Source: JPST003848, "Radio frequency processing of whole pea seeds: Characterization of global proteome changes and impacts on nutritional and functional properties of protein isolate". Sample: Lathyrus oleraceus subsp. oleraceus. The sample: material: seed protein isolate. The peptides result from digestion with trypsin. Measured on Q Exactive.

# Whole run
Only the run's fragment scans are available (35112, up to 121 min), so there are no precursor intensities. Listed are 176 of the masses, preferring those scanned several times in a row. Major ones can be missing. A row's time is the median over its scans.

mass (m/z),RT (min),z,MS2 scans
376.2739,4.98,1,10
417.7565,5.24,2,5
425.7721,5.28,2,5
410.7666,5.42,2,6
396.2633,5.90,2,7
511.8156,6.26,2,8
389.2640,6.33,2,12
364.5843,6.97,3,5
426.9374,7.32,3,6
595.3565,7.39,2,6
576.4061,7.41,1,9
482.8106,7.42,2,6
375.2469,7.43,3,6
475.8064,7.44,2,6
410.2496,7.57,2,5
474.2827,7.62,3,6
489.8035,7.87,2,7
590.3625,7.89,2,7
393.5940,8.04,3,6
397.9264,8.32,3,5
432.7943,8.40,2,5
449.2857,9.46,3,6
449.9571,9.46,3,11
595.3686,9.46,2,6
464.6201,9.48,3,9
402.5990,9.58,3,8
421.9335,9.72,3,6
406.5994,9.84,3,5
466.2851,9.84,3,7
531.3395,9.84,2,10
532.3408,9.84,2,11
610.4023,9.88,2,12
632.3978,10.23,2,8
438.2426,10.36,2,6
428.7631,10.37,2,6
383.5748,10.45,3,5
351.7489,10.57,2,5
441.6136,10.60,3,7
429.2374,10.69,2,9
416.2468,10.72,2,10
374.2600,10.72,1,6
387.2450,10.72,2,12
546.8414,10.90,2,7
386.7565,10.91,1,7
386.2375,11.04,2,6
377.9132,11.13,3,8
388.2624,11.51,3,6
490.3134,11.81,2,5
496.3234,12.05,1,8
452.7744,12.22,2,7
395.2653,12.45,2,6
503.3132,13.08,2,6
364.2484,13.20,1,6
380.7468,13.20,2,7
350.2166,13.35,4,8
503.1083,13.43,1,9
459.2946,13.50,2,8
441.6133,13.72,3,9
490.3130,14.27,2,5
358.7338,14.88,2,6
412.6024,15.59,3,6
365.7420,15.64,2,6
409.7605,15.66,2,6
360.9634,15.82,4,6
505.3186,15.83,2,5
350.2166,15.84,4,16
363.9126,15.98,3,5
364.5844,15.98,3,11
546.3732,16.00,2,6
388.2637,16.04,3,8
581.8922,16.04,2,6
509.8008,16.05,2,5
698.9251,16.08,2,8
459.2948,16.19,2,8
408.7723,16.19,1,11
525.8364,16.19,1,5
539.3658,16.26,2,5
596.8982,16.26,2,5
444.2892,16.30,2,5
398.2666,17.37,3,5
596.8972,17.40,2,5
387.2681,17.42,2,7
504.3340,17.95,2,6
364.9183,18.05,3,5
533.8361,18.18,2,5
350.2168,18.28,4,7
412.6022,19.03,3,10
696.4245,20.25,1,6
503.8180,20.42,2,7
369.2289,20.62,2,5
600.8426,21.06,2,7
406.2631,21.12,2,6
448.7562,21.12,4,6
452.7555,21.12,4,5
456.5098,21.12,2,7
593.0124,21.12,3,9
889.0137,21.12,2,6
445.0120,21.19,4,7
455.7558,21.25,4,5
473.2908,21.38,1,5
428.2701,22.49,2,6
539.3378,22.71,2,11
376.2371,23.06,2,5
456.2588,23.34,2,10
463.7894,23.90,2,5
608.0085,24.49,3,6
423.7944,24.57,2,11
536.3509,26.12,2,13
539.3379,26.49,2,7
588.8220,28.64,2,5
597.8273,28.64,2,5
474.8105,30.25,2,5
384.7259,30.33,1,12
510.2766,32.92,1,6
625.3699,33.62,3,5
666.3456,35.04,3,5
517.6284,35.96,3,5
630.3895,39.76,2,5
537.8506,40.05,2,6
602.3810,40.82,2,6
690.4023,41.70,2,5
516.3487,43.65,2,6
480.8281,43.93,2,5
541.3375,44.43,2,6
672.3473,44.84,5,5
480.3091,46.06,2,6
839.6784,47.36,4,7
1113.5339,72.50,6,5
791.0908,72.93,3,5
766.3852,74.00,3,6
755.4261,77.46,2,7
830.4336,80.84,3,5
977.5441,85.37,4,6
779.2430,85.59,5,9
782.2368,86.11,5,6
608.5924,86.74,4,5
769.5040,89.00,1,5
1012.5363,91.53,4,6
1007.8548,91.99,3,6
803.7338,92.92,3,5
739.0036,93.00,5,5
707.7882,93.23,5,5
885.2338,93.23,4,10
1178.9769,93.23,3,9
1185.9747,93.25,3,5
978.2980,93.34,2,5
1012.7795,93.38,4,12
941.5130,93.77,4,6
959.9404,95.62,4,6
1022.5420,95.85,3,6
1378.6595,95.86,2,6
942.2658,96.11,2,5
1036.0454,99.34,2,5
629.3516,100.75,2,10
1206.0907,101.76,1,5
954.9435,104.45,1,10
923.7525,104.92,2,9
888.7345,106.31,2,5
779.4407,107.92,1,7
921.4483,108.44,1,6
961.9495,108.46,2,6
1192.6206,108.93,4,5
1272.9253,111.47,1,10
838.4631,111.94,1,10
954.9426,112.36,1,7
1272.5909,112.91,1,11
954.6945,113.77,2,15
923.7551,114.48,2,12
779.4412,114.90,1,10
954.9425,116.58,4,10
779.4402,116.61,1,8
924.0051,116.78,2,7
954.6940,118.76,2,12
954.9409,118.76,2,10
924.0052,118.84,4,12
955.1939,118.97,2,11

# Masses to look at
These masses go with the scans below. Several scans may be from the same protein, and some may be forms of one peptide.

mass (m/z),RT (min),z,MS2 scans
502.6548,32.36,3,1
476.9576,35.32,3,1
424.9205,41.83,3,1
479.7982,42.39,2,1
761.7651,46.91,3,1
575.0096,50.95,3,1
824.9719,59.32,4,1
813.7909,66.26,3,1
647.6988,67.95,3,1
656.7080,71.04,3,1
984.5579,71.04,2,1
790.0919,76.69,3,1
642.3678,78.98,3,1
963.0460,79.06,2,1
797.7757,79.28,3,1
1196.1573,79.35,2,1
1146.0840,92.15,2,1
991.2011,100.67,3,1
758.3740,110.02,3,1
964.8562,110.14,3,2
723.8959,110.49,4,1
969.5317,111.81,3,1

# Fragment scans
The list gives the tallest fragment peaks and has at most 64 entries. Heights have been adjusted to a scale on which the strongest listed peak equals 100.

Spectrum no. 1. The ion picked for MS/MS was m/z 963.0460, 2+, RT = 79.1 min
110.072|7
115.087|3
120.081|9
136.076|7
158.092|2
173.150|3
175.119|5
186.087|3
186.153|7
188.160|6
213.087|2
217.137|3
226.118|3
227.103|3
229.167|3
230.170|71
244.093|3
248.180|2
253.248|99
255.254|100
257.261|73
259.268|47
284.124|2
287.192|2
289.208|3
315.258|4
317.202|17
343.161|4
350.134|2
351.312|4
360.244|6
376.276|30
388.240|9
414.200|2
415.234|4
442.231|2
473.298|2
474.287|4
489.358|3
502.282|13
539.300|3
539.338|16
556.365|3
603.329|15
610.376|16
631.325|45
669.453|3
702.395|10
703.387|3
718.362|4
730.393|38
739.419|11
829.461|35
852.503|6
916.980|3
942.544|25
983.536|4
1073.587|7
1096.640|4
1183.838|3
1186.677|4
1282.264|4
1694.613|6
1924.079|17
Top candidate: [TMT6plex]-SANEVVLMIEAYK[TMT6plex] - high, 99%
Fragment matches:
376.28  y1
539.34  y2
610.38  y3
739.42  y4
852.50  y5
983.54  y6
317.20  b1
388.24  b2
502.28  b3
631.33  b4
730.39  b5
829.46  b6
942.54  b7
1073.59  b8
1186.68  b9
289.21  a1
360.24  a2
474.29  a3
603.33  a4
702.40  a5
343.16  int NEV
414.20  int ANEV
442.23  int NEVV
136.08  immonium Y
230.17  cleaved tag

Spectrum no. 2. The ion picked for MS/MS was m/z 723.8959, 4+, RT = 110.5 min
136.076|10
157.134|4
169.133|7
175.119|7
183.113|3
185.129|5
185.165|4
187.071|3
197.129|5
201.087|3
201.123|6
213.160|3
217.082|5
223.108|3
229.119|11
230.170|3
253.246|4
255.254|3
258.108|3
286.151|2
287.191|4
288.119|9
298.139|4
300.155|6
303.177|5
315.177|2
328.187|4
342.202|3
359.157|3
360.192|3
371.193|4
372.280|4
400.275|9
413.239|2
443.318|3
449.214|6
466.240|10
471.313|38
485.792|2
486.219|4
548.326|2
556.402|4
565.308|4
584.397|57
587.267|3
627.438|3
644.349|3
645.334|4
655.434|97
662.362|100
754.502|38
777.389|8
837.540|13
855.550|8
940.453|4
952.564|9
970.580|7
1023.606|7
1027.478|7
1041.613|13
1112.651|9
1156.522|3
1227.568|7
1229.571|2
Top candidate: [TMT6plex]-GIALAVTDAALDLVLAESYDPVYGAR - high, 99%
Fragment matches:
175.12  y1
303.18  y3
466.24  y4
565.31  y5
662.36  y6
777.39  y7
940.45  y8
1027.48  y9
1156.52  y10
1227.57  y11
287.19  b1
400.28  b2
471.31  b3
584.40  b4
655.43  b5
754.50  b6
855.55  b7
970.58  b8
1041.61  b9
1112.65  b10
286.15  y3-NH3
449.21  y4-NH3
645.33  y6-NH3
837.54  b7-H2O
952.56  b8-H2O
1023.61  b9-H2O
372.28  a2
443.32  a3
556.40  a4
627.44  a5
157.13  int IA-CO
169.13  int PV-CO
183.11  int VT-H2O
185.13  int IA
185.17  int LV-CO
187.07  int DA
197.13  int PV
201.09  int AE
201.12  int VT
213.16  int LV
217.08  int TD
229.12  int LD
258.11  int DAA
288.12  int TDA
300.16  int ALD
328.19  int DLV
342.20  int LDL
359.16  int TDAA
360.19  int PVY
371.19  int DAAL
413.24  int ALDL
136.08  immonium Y
230.17  cleaved tag

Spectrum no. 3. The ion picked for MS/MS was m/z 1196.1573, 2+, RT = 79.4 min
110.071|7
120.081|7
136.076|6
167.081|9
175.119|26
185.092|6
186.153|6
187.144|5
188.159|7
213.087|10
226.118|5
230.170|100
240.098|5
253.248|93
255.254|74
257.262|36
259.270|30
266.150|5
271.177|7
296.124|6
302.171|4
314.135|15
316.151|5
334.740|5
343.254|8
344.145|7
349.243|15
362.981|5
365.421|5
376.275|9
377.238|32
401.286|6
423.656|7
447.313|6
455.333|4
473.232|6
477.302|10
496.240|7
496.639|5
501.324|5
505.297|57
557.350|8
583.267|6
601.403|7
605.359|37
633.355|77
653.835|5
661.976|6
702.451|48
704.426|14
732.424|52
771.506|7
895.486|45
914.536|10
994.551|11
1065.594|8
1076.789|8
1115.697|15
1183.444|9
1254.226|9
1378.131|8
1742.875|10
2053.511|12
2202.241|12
Top candidate: [TMT6plex]-FQQVYVAEPSVPDTISILR - high, 99%
Fragment matches:
175.12  y1
401.29  y3
601.40  y5
702.45  y6
914.54  y8
377.24  b1
505.30  b2
633.36  b3
732.42  b4
895.49  b5
994.55  b6
1065.59  b7
271.18  y2-NH3
349.24  a1
477.30  a2
605.36  a3
704.43  a4
167.08  int PS-H2O
185.09  int PS
213.09  int PD
296.12  int EPS-H2O
302.17  int TIS
314.14  int EPS
496.24  int PSVPD
120.08  immonium F
136.08  immonium Y
230.17  cleaved tag

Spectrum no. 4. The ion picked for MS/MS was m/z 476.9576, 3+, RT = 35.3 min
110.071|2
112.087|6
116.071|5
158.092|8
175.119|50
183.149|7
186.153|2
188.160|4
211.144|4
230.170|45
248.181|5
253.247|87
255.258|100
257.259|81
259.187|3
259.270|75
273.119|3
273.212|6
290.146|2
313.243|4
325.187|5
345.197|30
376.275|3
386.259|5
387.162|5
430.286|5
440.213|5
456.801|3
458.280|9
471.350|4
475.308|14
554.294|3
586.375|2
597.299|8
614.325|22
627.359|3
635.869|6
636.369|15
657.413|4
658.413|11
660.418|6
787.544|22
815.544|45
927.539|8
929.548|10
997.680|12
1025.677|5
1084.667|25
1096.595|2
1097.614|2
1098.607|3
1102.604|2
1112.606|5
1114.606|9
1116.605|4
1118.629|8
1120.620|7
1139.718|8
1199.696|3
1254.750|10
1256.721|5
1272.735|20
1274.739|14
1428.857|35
Top candidate: [TMT6plex]-DLK[TMT6plex]PLNDR - high, 99%
Fragment matches:
175.12  y1
290.15  y2
614.33  y5
1084.67  y7
345.20  b1
458.28  b2
815.54  b3
456.80  b4²⁺
1025.68  b5
1139.72  b6
1254.75  b7
158.09  y1-NH3
273.12  y2-NH3
387.16  y3-NH3
597.30  y5-NH3
430.29  a2
787.54  a3
997.68  a5
1428.86  parent
325.19  int PLN
440.21  int PLND
112.09  immonium R-NH3
230.17  cleaved tag

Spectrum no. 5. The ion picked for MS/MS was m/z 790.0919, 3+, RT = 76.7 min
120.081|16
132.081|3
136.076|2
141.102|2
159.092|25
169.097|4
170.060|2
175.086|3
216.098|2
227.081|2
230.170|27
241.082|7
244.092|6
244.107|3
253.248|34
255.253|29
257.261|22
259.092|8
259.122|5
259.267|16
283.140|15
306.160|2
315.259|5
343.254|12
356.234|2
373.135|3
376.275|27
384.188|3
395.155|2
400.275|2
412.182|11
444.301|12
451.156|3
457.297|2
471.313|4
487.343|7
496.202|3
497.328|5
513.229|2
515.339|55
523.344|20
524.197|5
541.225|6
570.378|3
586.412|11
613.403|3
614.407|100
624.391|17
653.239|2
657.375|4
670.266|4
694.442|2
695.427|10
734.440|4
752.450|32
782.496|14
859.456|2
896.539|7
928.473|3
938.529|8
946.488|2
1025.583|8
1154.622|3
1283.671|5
Top candidate: [TMT6plex]-ITAVPANEEEFWGATFK[TMT6plex] - high, 99%
Fragment matches:
376.28  y1
523.34  y2
624.39  y3
695.43  y4
752.45  y5
938.53  y6
343.25  b1
444.30  b2
515.34  b3
614.41  b4
782.50  b6
896.54  b7
1025.58  b8
1154.62  b9
1283.67  b10
734.44  y5-H2O
497.33  b3-H2O
315.26  a1
487.34  a3
586.41  a4
141.10  int PA-CO
169.10  int PA
216.10  int NE-CO
241.08  int EE-H2O
244.09  int NE
244.11  int WG
259.09  int EE
283.14  int PAN
373.14  int NEE
412.18  int PANE
541.23  int PANEE
670.27  int PANEEE
120.08  immonium F
159.09  immonium W
230.17  cleaved tag

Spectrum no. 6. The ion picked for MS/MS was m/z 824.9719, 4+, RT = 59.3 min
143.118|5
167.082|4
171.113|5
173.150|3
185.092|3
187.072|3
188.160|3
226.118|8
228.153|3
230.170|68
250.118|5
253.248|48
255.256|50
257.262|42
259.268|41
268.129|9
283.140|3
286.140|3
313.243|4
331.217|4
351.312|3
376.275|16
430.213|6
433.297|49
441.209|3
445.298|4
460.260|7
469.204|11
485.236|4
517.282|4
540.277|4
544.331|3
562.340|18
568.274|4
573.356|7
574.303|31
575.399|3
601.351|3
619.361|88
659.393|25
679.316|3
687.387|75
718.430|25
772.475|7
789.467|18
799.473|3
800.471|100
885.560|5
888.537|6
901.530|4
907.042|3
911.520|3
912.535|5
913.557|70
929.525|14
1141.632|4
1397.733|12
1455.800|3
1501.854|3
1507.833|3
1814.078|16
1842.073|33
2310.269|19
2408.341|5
Top candidate: [TMT6plex]-TEGGILLPSTAQSK[TMT6plex]PQGGEVVAVGEGK[TMT6plex] - high, 99%
Fragment matches:
376.28  y1
433.30  y2
562.34  y3
619.36  y4
718.43  y5
789.47  y6
888.54  y7
1455.80  y13
331.22  b1
460.26  b2
517.28  b3
574.30  b4
687.39  b5
800.47  b6
913.56  b7
1842.07  b14
2310.27  b19
544.33  y3-H2O
601.35  y4-H2O
912.54  b14-H2O²⁺
659.39  a5
772.48  a6
885.56  a7
1814.08  a14
143.12  int GI-CO
167.08  int PS-H2O
171.11  int GI
185.09  int PS
187.07  int EG
226.12  int PQ
268.13  int PST-H2O
283.14  int PQG
286.14  int PST
445.30  int SK[TMT6plex]
469.20  int PQGGE
485.24  int PSTAQ
568.27  int PQGGEV
573.36  int QSK[TMT6plex]
230.17  cleaved tag

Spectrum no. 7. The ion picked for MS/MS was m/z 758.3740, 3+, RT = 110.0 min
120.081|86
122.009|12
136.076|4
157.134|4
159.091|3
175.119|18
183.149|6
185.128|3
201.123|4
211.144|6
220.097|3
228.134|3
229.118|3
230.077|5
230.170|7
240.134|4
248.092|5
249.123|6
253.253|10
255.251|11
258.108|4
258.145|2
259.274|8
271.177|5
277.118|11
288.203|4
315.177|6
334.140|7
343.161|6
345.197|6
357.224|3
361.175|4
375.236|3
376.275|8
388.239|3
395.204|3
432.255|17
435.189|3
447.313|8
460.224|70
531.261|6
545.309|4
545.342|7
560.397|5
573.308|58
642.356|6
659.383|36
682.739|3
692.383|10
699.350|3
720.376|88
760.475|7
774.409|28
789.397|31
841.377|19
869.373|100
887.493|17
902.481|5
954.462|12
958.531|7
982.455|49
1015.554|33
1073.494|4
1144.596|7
Top candidate: [+229.1629]-DDIFC[+45.9877]LFEGALDNLGSLR - fairly high, 90%
Fragment matches:
175.12  y1
288.20  y2
375.24  y3
432.26  y4
545.34  y5
659.38  y6
774.41  y7
887.49  y8
958.53  y9
1015.55  y10
1144.60  y11
345.20  b1
460.22  b2
573.31  b3
720.38  b4
869.37  b5
982.46  b6
271.18  y2-NH3
357.22  y3-H2O
642.36  y6-NH3
545.31  a3
692.38  a4
841.38  a5
954.46  a6
157.13  int AL-CO
185.13  int AL
201.12  int SL
228.13  int NL
229.12  int DI
230.08  int DN
240.13  int LGS-H2O
249.12  int FE-CO
258.11  int EGA
258.15  int LGS
277.12  int FE
334.14  int FEG
343.16  int LDN
120.08  immonium F
230.17  cleaved tag

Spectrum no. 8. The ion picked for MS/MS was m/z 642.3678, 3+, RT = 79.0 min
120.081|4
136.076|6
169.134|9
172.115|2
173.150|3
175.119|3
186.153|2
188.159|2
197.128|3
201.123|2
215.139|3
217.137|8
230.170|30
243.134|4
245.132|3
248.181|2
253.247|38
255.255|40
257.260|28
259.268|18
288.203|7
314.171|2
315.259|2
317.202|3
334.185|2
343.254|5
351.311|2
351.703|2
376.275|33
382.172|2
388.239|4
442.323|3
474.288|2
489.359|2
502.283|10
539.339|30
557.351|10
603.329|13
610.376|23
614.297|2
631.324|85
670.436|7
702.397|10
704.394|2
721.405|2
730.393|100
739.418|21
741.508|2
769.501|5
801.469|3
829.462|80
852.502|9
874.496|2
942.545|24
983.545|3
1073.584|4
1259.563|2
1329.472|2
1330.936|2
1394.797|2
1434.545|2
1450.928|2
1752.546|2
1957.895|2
The same neutral mass as scan 1, in a different charge state and at about the same time. Recurring here: scan 1's b7, b8, y1, y2, y3, y4, y5 and y6.
Top candidate: [TMT6plex]-SANEVVLMIEAYK[TMT6plex] - high, 99%
Fragment matches:
376.28  y1
539.34  y2
610.38  y3
739.42  y4
852.50  y5
983.55  y6
317.20  b1
388.24  b2
502.28  b3
631.32  b4
730.39  b5
829.46  b6
942.55  b7
1073.58  b8
721.41  y4-H2O
614.30  b4-NH3
474.29  a3
603.33  a4
702.40  a5
801.47  a6
215.14  int IE-CO
217.14  int LM-CO
243.13  int IE
245.13  int LM
314.17  int IEA
136.08  immonium Y
230.17  cleaved tag

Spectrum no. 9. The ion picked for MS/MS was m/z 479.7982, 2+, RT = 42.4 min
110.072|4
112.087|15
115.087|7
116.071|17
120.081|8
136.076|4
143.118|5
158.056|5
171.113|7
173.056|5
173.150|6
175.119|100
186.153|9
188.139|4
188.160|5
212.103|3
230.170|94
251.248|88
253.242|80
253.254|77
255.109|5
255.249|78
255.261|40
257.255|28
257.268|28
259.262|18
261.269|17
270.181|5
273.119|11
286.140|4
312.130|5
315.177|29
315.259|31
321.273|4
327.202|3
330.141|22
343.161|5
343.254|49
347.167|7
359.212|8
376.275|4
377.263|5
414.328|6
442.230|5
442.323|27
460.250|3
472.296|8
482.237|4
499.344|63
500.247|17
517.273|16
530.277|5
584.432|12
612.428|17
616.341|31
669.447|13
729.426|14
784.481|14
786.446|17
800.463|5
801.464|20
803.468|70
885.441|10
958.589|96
Top candidate: [TMT6plex]-LVGLGDR - high, 99%
Fragment matches:
175.12  y1
347.17  y3
460.25  y4
517.27  y5
616.34  y6
343.25  b1
442.32  b2
499.34  b3
612.43  b4
669.45  b5
784.48  b6
273.12  y2-NH3
330.14  y3-NH3
500.25  y5-NH3
315.26  a1
414.33  a2
584.43  a4
958.59  parent
270.18  int VGL
286.14  int LGD
327.20  int VGLG
343.16  int GLGD
112.09  immonium R-NH3
230.17  cleaved tag

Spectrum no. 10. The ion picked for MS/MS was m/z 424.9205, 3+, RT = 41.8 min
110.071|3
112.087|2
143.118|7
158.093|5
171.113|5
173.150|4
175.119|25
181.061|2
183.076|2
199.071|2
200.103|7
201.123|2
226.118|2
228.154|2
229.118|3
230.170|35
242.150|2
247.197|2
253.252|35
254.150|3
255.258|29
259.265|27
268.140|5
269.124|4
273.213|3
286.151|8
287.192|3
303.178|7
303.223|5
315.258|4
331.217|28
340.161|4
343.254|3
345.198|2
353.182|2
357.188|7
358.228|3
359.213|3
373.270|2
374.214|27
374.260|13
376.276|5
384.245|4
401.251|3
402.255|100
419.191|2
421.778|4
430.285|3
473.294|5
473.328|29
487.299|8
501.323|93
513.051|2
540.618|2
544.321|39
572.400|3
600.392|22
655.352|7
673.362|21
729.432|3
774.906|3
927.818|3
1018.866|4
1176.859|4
Top candidate: [TMT6plex]-TAVVEGLAQR - high, 99%
Fragment matches:
175.12  y1
303.18  y2
374.21  y3
487.30  y4
544.32  y5
673.36  y6
331.22  b1
402.26  b2
501.32  b3
600.39  b4
729.43  b5
158.09  y1-NH3
286.15  y2-NH3
357.19  y3-NH3
655.35  y6-H2O
384.25  b2-H2O
303.22  a1
374.26  a2
473.33  a3
572.40  a4
143.12  int AV-CO
171.11  int AV
200.10  int AQ
201.12  int VE-CO
229.12  int VE
242.15  int GLA
112.09  immonium R-NH3
230.17  cleaved tag

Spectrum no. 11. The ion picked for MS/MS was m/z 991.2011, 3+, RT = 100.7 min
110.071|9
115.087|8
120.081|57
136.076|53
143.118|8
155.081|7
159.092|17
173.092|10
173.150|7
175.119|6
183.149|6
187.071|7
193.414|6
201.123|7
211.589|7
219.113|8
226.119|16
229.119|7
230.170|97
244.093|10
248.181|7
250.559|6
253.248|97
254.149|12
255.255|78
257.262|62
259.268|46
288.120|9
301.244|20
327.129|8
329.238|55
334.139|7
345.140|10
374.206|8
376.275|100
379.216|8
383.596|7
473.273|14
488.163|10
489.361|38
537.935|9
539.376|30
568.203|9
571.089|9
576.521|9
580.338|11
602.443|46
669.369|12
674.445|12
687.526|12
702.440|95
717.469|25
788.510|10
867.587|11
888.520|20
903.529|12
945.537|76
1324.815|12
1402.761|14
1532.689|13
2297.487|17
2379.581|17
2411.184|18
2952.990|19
Top candidate: [TMT6plex]-VPLYWGITADGYVAFADDADLLK[TMT6plex] - high, 99%
Fragment matches:
376.28  y1
489.36  y2
602.44  y3
717.47  y4
788.51  y5
903.53  y6
329.24  b1
539.38  b3
702.44  b4
888.52  b5
945.54  b6
1402.76  b11
301.24  a1
674.45  a4
155.08  int TA-H2O
173.09  int TA
187.07  int AD
201.12  int DL-CO
219.11  int AF
229.12  int DL
244.09  int ADG
288.12  int TAD
334.14  int FAD
345.14  int TADG
374.21  int PLY
120.08  immonium F
136.08  immonium Y
159.09  immonium W
230.17  cleaved tag

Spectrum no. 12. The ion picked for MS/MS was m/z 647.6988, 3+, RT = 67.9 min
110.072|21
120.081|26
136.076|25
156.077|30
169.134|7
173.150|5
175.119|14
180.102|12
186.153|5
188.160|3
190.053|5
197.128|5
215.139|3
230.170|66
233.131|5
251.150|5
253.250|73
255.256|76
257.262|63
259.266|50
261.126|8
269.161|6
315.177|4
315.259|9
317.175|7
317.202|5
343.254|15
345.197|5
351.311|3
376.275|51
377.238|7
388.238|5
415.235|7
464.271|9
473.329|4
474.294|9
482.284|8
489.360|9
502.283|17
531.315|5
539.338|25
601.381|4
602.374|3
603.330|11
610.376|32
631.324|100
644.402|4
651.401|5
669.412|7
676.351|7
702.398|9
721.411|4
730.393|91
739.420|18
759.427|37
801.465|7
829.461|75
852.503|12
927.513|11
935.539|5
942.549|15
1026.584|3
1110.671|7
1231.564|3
Compared with scan 8, this peptide measures about 15.99 Da heavier. Shared peaks include scan 8's b5, b6, b7, y1, y2, y3, y4 and y5.
Top candidate: [TMT6plex]-SANEVVLM[Oxidation]IEAYK[TMT6plex] - high, 99%
Fragment matches:
376.28  y1
539.34  y2
610.38  y3
739.42  y4
852.50  y5
317.20  b1
388.24  b2
502.28  b3
631.32  b4
730.39  b5
829.46  b6
942.55  b7
721.41  y4-H2O
935.54  y6-CH4SO
603.33  a4
702.40  a5
801.47  a6
233.13  int LM[Oxidation]-CO
261.13  int LM[Oxidation]
136.08  immonium Y
230.17  cleaved tag

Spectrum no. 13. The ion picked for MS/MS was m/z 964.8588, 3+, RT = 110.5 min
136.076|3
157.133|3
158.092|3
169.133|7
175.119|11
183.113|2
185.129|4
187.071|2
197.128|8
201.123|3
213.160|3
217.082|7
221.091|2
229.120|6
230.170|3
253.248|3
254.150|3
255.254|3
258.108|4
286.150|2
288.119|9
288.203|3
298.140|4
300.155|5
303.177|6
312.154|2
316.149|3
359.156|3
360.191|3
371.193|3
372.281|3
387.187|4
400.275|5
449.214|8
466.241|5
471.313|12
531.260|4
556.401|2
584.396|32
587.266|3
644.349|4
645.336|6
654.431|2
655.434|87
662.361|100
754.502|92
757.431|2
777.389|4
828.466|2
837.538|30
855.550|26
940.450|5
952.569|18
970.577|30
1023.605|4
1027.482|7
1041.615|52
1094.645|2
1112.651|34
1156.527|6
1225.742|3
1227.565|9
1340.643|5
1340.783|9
The same neutral mass as scan 2, in a different charge state and at about the same time. Shared peaks include scan 2's y3, y4, y6, y7, y8, y9, y10 and y11.
Top candidate: [TMT6plex]-GIALAVTDAALDLVLAESYDPVYGAR - high, 99%
Fragment matches:
175.12  y1
303.18  y3
466.24  y4
662.36  y6
777.39  y7
940.45  y8
1027.48  y9
1156.53  y10
1227.57  y11
1340.64  y12
400.28  b2
471.31  b3
584.40  b4
655.43  b5
754.50  b6
855.55  b7
970.58  b8
1041.62  b9
1112.65  b10
1225.74  b11
158.09  y1-NH3
286.15  y3-NH3
449.21  y4-NH3
645.34  y6-NH3
837.54  b7-H2O
952.57  b8-H2O
1023.61  b9-H2O
1094.65  b10-H2O
372.28  a2
556.40  a4
157.13  int IA-CO
169.13  int PV-CO
183.11  int VT-H2O
185.13  int IA
187.07  int DA
197.13  int PV
201.12  int VT
213.16  int LV
217.08  int TD
221.09  int YG
229.12  int LD
258.11  int DAA
288.12  int TDA
298.14  int VTD-H2O
300.16  int ALD
312.15  int DPV
316.15  int VTD
359.16  int TDAA
360.19  int PVY
371.19  int DAAL
387.19  int AVTD
136.08  immonium Y
230.17  cleaved tag

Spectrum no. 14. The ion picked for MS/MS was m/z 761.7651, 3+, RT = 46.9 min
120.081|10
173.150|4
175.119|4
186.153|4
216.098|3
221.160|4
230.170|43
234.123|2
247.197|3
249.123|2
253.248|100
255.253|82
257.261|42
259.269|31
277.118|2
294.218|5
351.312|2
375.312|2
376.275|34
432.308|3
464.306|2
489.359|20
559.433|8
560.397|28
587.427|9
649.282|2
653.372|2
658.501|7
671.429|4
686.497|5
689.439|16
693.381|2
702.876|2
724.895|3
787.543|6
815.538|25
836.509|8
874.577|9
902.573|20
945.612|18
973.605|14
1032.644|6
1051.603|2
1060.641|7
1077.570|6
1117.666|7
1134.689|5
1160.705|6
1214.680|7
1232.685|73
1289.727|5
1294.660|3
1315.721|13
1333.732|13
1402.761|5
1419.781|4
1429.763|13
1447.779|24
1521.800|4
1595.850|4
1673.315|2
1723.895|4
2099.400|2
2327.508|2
Top candidate: [TMT6plex]-K[TMT6plex]VESASGDTNFEALK[TMT6plex] - high, 99%
Fragment matches:
376.28  y1
489.36  y2
560.40  y3
689.44  y4
836.51  y5
1051.60  y7
587.43  b1
294.22  b1²⁺
686.50  b2
815.54  b3
902.57  b4
973.61  b5
1060.64  b6
1117.67  b7
1232.69  b8
1333.73  b9
1447.78  b10
1723.90  b12
671.43  y4-H2O
1214.68  b8-H2O
1315.72  b9-H2O
1429.76  b10-H2O
559.43  a1
658.50  a2
787.54  a3
874.58  a4
945.61  a5
1032.64  a6
1419.78  a10
216.10  int TN
249.12  int FE-CO
277.12  int FE
120.08  immonium F
230.17  cleaved tag

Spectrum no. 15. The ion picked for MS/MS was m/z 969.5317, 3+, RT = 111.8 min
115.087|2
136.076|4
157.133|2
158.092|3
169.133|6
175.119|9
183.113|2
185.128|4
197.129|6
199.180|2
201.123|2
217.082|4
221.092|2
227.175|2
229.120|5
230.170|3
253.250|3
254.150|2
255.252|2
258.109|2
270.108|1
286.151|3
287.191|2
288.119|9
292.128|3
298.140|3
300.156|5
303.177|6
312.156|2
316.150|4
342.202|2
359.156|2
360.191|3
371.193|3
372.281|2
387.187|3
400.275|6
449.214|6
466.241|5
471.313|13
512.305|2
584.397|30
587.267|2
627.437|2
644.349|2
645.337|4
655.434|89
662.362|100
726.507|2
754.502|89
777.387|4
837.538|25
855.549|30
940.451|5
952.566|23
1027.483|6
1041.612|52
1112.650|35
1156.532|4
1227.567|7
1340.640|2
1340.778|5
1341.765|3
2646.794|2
Top candidate: [TMT6plex]-GIALAVTDAALDLILAESYDPVYGAR - high, 99%
Fragment matches:
175.12  y1
303.18  y3
466.24  y4
662.36  y6
777.39  y7
940.45  y8
1027.48  y9
1156.53  y10
1227.57  y11
1340.64  y12
287.19  b1
400.28  b2
471.31  b3
584.40  b4
655.43  b5
754.50  b6
855.55  b7
1041.61  b9
1112.65  b10
158.09  y1-NH3
286.15  y3-NH3
449.21  y4-NH3
645.34  y6-NH3
837.54  b7-H2O
952.57  b8-H2O
372.28  a2
627.44  a5
726.51  a6
157.13  int IA-CO
169.13  int PV-CO
183.11  int VT-H2O
185.13  int IA
197.13  int PV
199.18  int LI-CO
201.12  int VT
217.08  int TD
221.09  int YG
227.18  int LI
229.12  int LD
258.11  int DAA
270.11  int TDA-H2O
288.12  int TDA
292.13  int YGA
298.14  int VTD-H2O
300.16  int ALD
312.16  int DPV
316.15  int VTD
342.20  int LDL
359.16  int TDAA
360.19  int PVY
371.19  int DAAL
387.19  int AVTD
136.08  immonium Y
230.17  cleaved tag

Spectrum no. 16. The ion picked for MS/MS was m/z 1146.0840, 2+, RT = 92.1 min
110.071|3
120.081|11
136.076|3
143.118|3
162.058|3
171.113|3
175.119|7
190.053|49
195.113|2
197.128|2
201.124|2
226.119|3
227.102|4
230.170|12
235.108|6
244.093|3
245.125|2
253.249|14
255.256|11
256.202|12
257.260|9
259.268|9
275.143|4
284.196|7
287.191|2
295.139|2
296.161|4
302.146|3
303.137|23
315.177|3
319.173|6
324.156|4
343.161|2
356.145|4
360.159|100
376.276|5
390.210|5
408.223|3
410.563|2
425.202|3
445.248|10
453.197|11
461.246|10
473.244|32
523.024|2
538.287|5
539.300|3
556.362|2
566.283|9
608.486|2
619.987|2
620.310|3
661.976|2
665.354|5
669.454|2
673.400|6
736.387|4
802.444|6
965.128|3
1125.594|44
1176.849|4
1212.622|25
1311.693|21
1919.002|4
Top candidate: [Acetyl]-M[Oxidation]LGIFSSSVVSPPEELVAAGSR - high, 99%
Fragment matches:
175.12  y1
319.17  y3
390.21  y4
461.25  y5
673.40  y7
802.44  y8
1125.59  y11
1212.62  y12
1311.69  y13
190.05  b1
303.14  b2
360.16  b3
473.24  b4
620.31  b5
245.13  y2-NH3
302.15  y3-NH3
296.16  b3-CH4SO
162.06  a1
275.14  a2
445.25  a4
143.12  int LG-CO
171.11  int LG
195.11  int PP
227.10  int PE
235.11  int FS
284.20  int LGI
324.16  int PPE
356.15  int PEE
453.20  int PPEE
566.28  int PPEEL
665.35  int PPEELV
120.08  immonium F

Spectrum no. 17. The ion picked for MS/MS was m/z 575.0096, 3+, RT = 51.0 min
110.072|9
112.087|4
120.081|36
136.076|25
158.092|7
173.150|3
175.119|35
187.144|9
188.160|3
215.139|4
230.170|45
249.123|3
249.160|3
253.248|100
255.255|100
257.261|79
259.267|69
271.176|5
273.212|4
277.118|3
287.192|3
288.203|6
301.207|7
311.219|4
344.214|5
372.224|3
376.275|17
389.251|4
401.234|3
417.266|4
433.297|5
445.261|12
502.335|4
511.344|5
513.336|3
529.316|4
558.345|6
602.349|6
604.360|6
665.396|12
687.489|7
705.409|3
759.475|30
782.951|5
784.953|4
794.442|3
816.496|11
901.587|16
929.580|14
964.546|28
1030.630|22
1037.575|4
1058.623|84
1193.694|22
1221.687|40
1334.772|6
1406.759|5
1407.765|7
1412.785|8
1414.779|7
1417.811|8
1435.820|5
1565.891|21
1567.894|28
Top candidate: [TMT6plex]-GK[TMT6plex]DGLEYITLR - high, 99%
Fragment matches:
175.12  y1
288.20  y2
389.25  y3
502.34  y4
665.40  y5
794.44  y6
964.55  y8
287.19  b1
759.48  b3
816.50  b4
929.58  b5
1058.62  b6
1221.69  b7
1334.77  b8
1435.82  b9
158.09  y1-NH3
271.18  y2-NH3
372.22  y3-NH3
445.26  y7-H2O²⁺
1417.81  b9-H2O
901.59  a5
1030.63  a6
1193.69  a7
112.09  immonium R-NH3
136.08  immonium Y
230.17  cleaved tag

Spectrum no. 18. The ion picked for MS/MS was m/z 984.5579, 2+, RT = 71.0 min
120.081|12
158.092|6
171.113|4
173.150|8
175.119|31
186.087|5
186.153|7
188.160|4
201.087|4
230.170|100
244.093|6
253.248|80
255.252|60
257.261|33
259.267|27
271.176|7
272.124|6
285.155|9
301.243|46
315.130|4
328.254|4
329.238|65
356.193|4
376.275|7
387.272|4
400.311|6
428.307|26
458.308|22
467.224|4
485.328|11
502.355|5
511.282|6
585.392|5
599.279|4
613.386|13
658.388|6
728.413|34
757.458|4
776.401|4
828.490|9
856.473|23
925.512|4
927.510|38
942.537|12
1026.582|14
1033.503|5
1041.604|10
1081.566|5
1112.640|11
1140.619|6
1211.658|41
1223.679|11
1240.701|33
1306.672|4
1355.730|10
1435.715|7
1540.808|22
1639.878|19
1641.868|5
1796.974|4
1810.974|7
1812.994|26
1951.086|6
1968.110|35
Top candidate: [TMT6plex]-VVGQDQAVNAVAEAVLR - high, 99%
Fragment matches:
175.12  y1
387.27  y3
458.31  y4
658.39  y6
757.46  y7
828.49  y8
942.54  y9
1041.60  y10
1112.64  y11
1240.70  y12
1355.73  y13
1540.81  y15
1639.88  y16
329.24  b1
428.31  b2
485.33  b3
613.39  b4
728.41  b5
856.47  b6
927.51  b7
1026.58  b8
1140.62  b9
1211.66  b10
158.09  y1-NH3
271.18  y2-NH3
925.51  y9-NH3
1223.68  y12-NH3
301.24  a1
400.31  a2
585.39  a4
1968.11  parent
171.11  int AV
186.09  int GQ
201.09  int AE
244.09  int QD
272.12  int AEA
285.16  int VGQ
315.13  int DQA
356.19  int AVNA
230.17  cleaved tag

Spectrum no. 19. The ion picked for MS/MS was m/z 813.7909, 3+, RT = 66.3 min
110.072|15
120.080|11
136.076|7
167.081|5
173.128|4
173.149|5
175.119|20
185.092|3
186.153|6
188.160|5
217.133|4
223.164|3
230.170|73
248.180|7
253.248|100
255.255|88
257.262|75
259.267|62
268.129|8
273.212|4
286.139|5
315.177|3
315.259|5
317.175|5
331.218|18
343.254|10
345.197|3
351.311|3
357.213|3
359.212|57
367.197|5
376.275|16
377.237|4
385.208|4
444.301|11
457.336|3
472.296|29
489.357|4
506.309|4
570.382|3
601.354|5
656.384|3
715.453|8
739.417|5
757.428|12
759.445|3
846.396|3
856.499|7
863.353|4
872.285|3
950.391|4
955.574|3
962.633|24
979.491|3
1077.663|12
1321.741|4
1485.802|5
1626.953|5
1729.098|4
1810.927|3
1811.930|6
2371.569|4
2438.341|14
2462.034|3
Top candidate: [TMT6plex]-EIPSTVVYEDDK[TMT6plex]VLAFR - high, 99%
Fragment matches:
175.12  y1
506.31  y4
962.63  y6
1077.66  y7
1321.74  y9
359.21  b1
472.30  b2
656.38  b4
757.43  b5
856.50  b6
955.57  b7
739.42  b5-H2O
331.22  a1
444.30  a2
268.13  int PST-H2O
286.14  int PST
385.21  int PSTV
120.08  immonium F
136.08  immonium Y
230.17  cleaved tag

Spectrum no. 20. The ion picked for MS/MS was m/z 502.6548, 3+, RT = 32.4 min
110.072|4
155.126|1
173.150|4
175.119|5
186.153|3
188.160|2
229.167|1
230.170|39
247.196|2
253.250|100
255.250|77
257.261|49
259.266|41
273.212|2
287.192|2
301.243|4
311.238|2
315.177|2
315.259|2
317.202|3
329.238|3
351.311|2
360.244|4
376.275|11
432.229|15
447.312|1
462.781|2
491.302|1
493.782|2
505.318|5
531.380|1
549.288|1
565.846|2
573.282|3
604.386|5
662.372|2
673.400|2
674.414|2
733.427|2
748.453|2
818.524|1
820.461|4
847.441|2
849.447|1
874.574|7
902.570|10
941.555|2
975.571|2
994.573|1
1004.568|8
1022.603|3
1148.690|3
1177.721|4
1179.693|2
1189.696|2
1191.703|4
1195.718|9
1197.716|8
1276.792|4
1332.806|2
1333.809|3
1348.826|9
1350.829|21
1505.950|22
Top candidate: [TMT6plex]-VK[TMT6plex]SEVEK[TMT6plex] - fairly high, 90%
Fragment matches:
376.28  y1
505.32  y2
604.39  y3
733.43  y4
820.46  y5
1177.72  y6
329.24  b1
902.57  b4
565.85  b6²⁺
301.24  a1
874.57  a4
1505.95  parent
230.17  cleaved tag

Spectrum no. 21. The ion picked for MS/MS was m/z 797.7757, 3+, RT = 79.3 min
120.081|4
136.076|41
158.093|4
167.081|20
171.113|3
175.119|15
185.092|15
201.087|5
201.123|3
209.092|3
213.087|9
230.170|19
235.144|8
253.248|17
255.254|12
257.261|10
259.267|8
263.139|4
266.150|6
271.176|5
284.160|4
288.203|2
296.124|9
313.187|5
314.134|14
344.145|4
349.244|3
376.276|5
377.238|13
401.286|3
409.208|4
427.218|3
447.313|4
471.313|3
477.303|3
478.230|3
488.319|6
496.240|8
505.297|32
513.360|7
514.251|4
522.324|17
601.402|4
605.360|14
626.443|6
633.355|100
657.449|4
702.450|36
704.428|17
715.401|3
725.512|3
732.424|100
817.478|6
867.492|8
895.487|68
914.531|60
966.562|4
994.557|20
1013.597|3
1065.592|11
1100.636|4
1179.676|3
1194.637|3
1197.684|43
Same neutral mass as scan 3, in a different charge state and at about the same time. Recurring here: that scan's b5, b6, b7, y1, y3, y5, y6 and y8.
Top candidate: [TMT6plex]-FQQVYVAEPSVPDTISILR - high, 99%
Fragment matches:
175.12  y1
288.20  y2
401.29  y3
488.32  y4
601.40  y5
702.45  y6
817.48  y7
914.53  y8
1013.60  y9
1100.64  y10
1197.68  y11
377.24  b1
505.30  b2
633.36  b3
732.42  b4
895.49  b5
994.56  b6
1065.59  b7
1194.64  b8
158.09  y1-NH3
271.18  y2-NH3
1179.68  y11-H2O
715.40  b4-NH3
349.24  a1
477.30  a2
605.36  a3
704.43  a4
867.49  a5
966.56  a6
167.08  int PS-H2O
171.11  int VA
185.09  int PS
201.09  int AE
201.12  int IS
213.09  int PD
235.14  int VY-CO
263.14  int VY
266.15  int PSV-H2O
284.16  int PSV
296.12  int EPS-H2O
314.13  int EPS
427.22  int PDTI
496.24  int PSVPD
514.25  int PDTIS
120.08  immonium F
136.08  immonium Y
230.17  cleaved tag

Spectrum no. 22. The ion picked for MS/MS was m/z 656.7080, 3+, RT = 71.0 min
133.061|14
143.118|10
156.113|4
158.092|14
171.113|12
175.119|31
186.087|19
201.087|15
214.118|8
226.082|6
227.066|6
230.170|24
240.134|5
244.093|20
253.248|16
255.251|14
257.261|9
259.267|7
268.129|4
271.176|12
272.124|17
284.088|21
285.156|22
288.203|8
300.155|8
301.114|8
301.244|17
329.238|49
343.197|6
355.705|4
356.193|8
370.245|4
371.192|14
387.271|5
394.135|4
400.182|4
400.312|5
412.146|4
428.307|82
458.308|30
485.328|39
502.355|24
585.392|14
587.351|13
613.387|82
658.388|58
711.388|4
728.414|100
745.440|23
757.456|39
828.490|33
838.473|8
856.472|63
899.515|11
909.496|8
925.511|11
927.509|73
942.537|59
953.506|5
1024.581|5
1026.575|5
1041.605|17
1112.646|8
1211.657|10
The same neutral mass as scan 18, in a different charge state and at about the same time. Recurring here: that scan's y3, y4, y6, y7, y8, y9, y10 and y11.
Top candidate: [TMT6plex]-VVGQDQAVNAVAEAVLR - high, 99%
Fragment matches:
175.12  y1
288.20  y2
387.27  y3
458.31  y4
587.35  y5
658.39  y6
757.46  y7
828.49  y8
942.54  y9
1041.61  y10
1112.65  y11
329.24  b1
428.31  b2
485.33  b3
613.39  b4
728.41  b5
856.47  b6
927.51  b7
1026.58  b8
1211.66  b10
158.09  y1-NH3
271.18  y2-NH3
370.25  y3-NH3
925.51  y9-NH3
1024.58  y10-NH3
711.39  b5-NH3
909.50  b7-H2O
301.24  a1
400.31  a2
585.39  a4
899.52  a7
143.12  int AV-CO
171.11  int AV
186.09  int GQ
201.09  int AE
214.12  int VN
244.09  int QD
272.12  int AEA
285.16  int VGQ
300.16  int VAE
301.11  int GQD
356.19  int AVNA
371.19  int AVAE
400.18  int VGQD
230.17  cleaved tag

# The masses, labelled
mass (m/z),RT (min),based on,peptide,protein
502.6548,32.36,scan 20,[TMT6plex]-VK[TMT6plex]SEVEK[TMT6plex],Chaperone protein ClpB1 (A0A9D4XAN9)
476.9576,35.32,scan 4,[TMT6plex]-DLK[TMT6plex]PLNDR,"20 kDa chaperonin, chloroplastic (A0A9D5GY82)"
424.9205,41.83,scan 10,[TMT6plex]-TAVVEGLAQR,Chaperone protein ClpB1 (A0A9D4XAN9)
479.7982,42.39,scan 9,[TMT6plex]-LVGLGDR,Chaperone protein ClpB1 (A0A9D4XAN9)
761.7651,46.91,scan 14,[TMT6plex]-K[TMT6plex]VESASGDTNFEALK[TMT6plex],Chaperone protein ClpB1 (A0A9D4XAN9) (or a close relative)
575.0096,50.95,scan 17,[TMT6plex]-GK[TMT6plex]DGLEYITLR,"20 kDa chaperonin, chloroplastic (A0A9D5GY82)"
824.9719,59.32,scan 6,[TMT6plex]-TEGGILLPSTAQSK[TMT6plex]PQGGEVVAVGEGK[TMT6plex],"20 kDa chaperonin, chloroplastic (A0A9D5GY82)"
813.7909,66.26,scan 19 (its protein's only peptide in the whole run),[TMT6plex]-EIPSTVVYEDDK[TMT6plex]VLAFR,Histidine triad nucleotide-binding protein 1 (A0A9D5GW15) (rests on one peptide)
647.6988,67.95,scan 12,[TMT6plex]-SANEVVLM[Oxidation]IEAYK[TMT6plex],DUF3700 domain-containing protein (A0A9D5BPE0)
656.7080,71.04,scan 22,[TMT6plex]-VVGQDQAVNAVAEAVLR,Chaperone protein ClpB1 (A0A9D4XAN9)
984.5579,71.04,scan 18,[TMT6plex]-VVGQDQAVNAVAEAVLR,Chaperone protein ClpB1 (A0A9D4XAN9)
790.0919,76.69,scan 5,[TMT6plex]-ITAVPANEEEFWGATFK[TMT6plex],DUF3700 domain-containing protein (A0A9D5BPE0)
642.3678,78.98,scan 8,[TMT6plex]-SANEVVLMIEAYK[TMT6plex],DUF3700 domain-containing protein (A0A9D5BPE0)
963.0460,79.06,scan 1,[TMT6plex]-SANEVVLMIEAYK[TMT6plex],DUF3700 domain-containing protein (A0A9D5BPE0)
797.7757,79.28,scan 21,[TMT6plex]-FQQVYVAEPSVPDTISILR,Chaperone protein ClpB1 (A0A9D4XAN9)
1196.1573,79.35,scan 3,[TMT6plex]-FQQVYVAEPSVPDTISILR,Chaperone protein ClpB1 (A0A9D4XAN9)
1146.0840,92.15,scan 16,[Acetyl]-M[Oxidation]LGIFSSSVVSPPEELVAAGSR,DUF3700 domain-containing protein (A0A9D5BPE0)
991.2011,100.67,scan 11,[TMT6plex]-VPLYWGITADGYVAFADDADLLK[TMT6plex],DUF3700 domain-containing protein (A0A9D5BPE0)
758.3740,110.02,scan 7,[+229.1629]-DDIFC[+45.9877]LFEGALDNLGSLR,DUF3700 domain-containing protein (A0A9D5BPE0)
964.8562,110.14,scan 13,[TMT6plex]-GIALAVTDAALDLVLAESYDPVYGAR,Chaperone protein ClpB1 (A0A9D4XAN9)
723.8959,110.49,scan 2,[TMT6plex]-GIALAVTDAALDLVLAESYDPVYGAR,Chaperone protein ClpB1 (A0A9D4XAN9)
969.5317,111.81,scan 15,[TMT6plex]-GIALAVTDAALDLILAESYDPVYGAR,a variant or close relative of Chaperone protein ClpB1 (A0A9D4XAN9)

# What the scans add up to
- Scans 1, 5, 7, 8, 11, 12 and 16: 5 peptides of DUF3700 domain-containing protein (KIW84_014940, A0A9D5BPE0). These scans cover residues 1-22, 74-91, 99-111, 154-176 and 209-225 of its 243 residues.
- Scans 2, 3, 9, 10, 13, 14, 15, 18, 20, 21 and 22: 8 peptides of Chaperone protein ClpB1 (KIW84_041651, A0A9D4XAN9) or of its close relatives.
- Scans 4, 6 and 17: 3 peptides of 20 kDa chaperonin, chloroplastic (KIW84_013778, A0A9D5GY82). These scans cover residues 81-107, 160-167 and 235-245 of its 254 residues.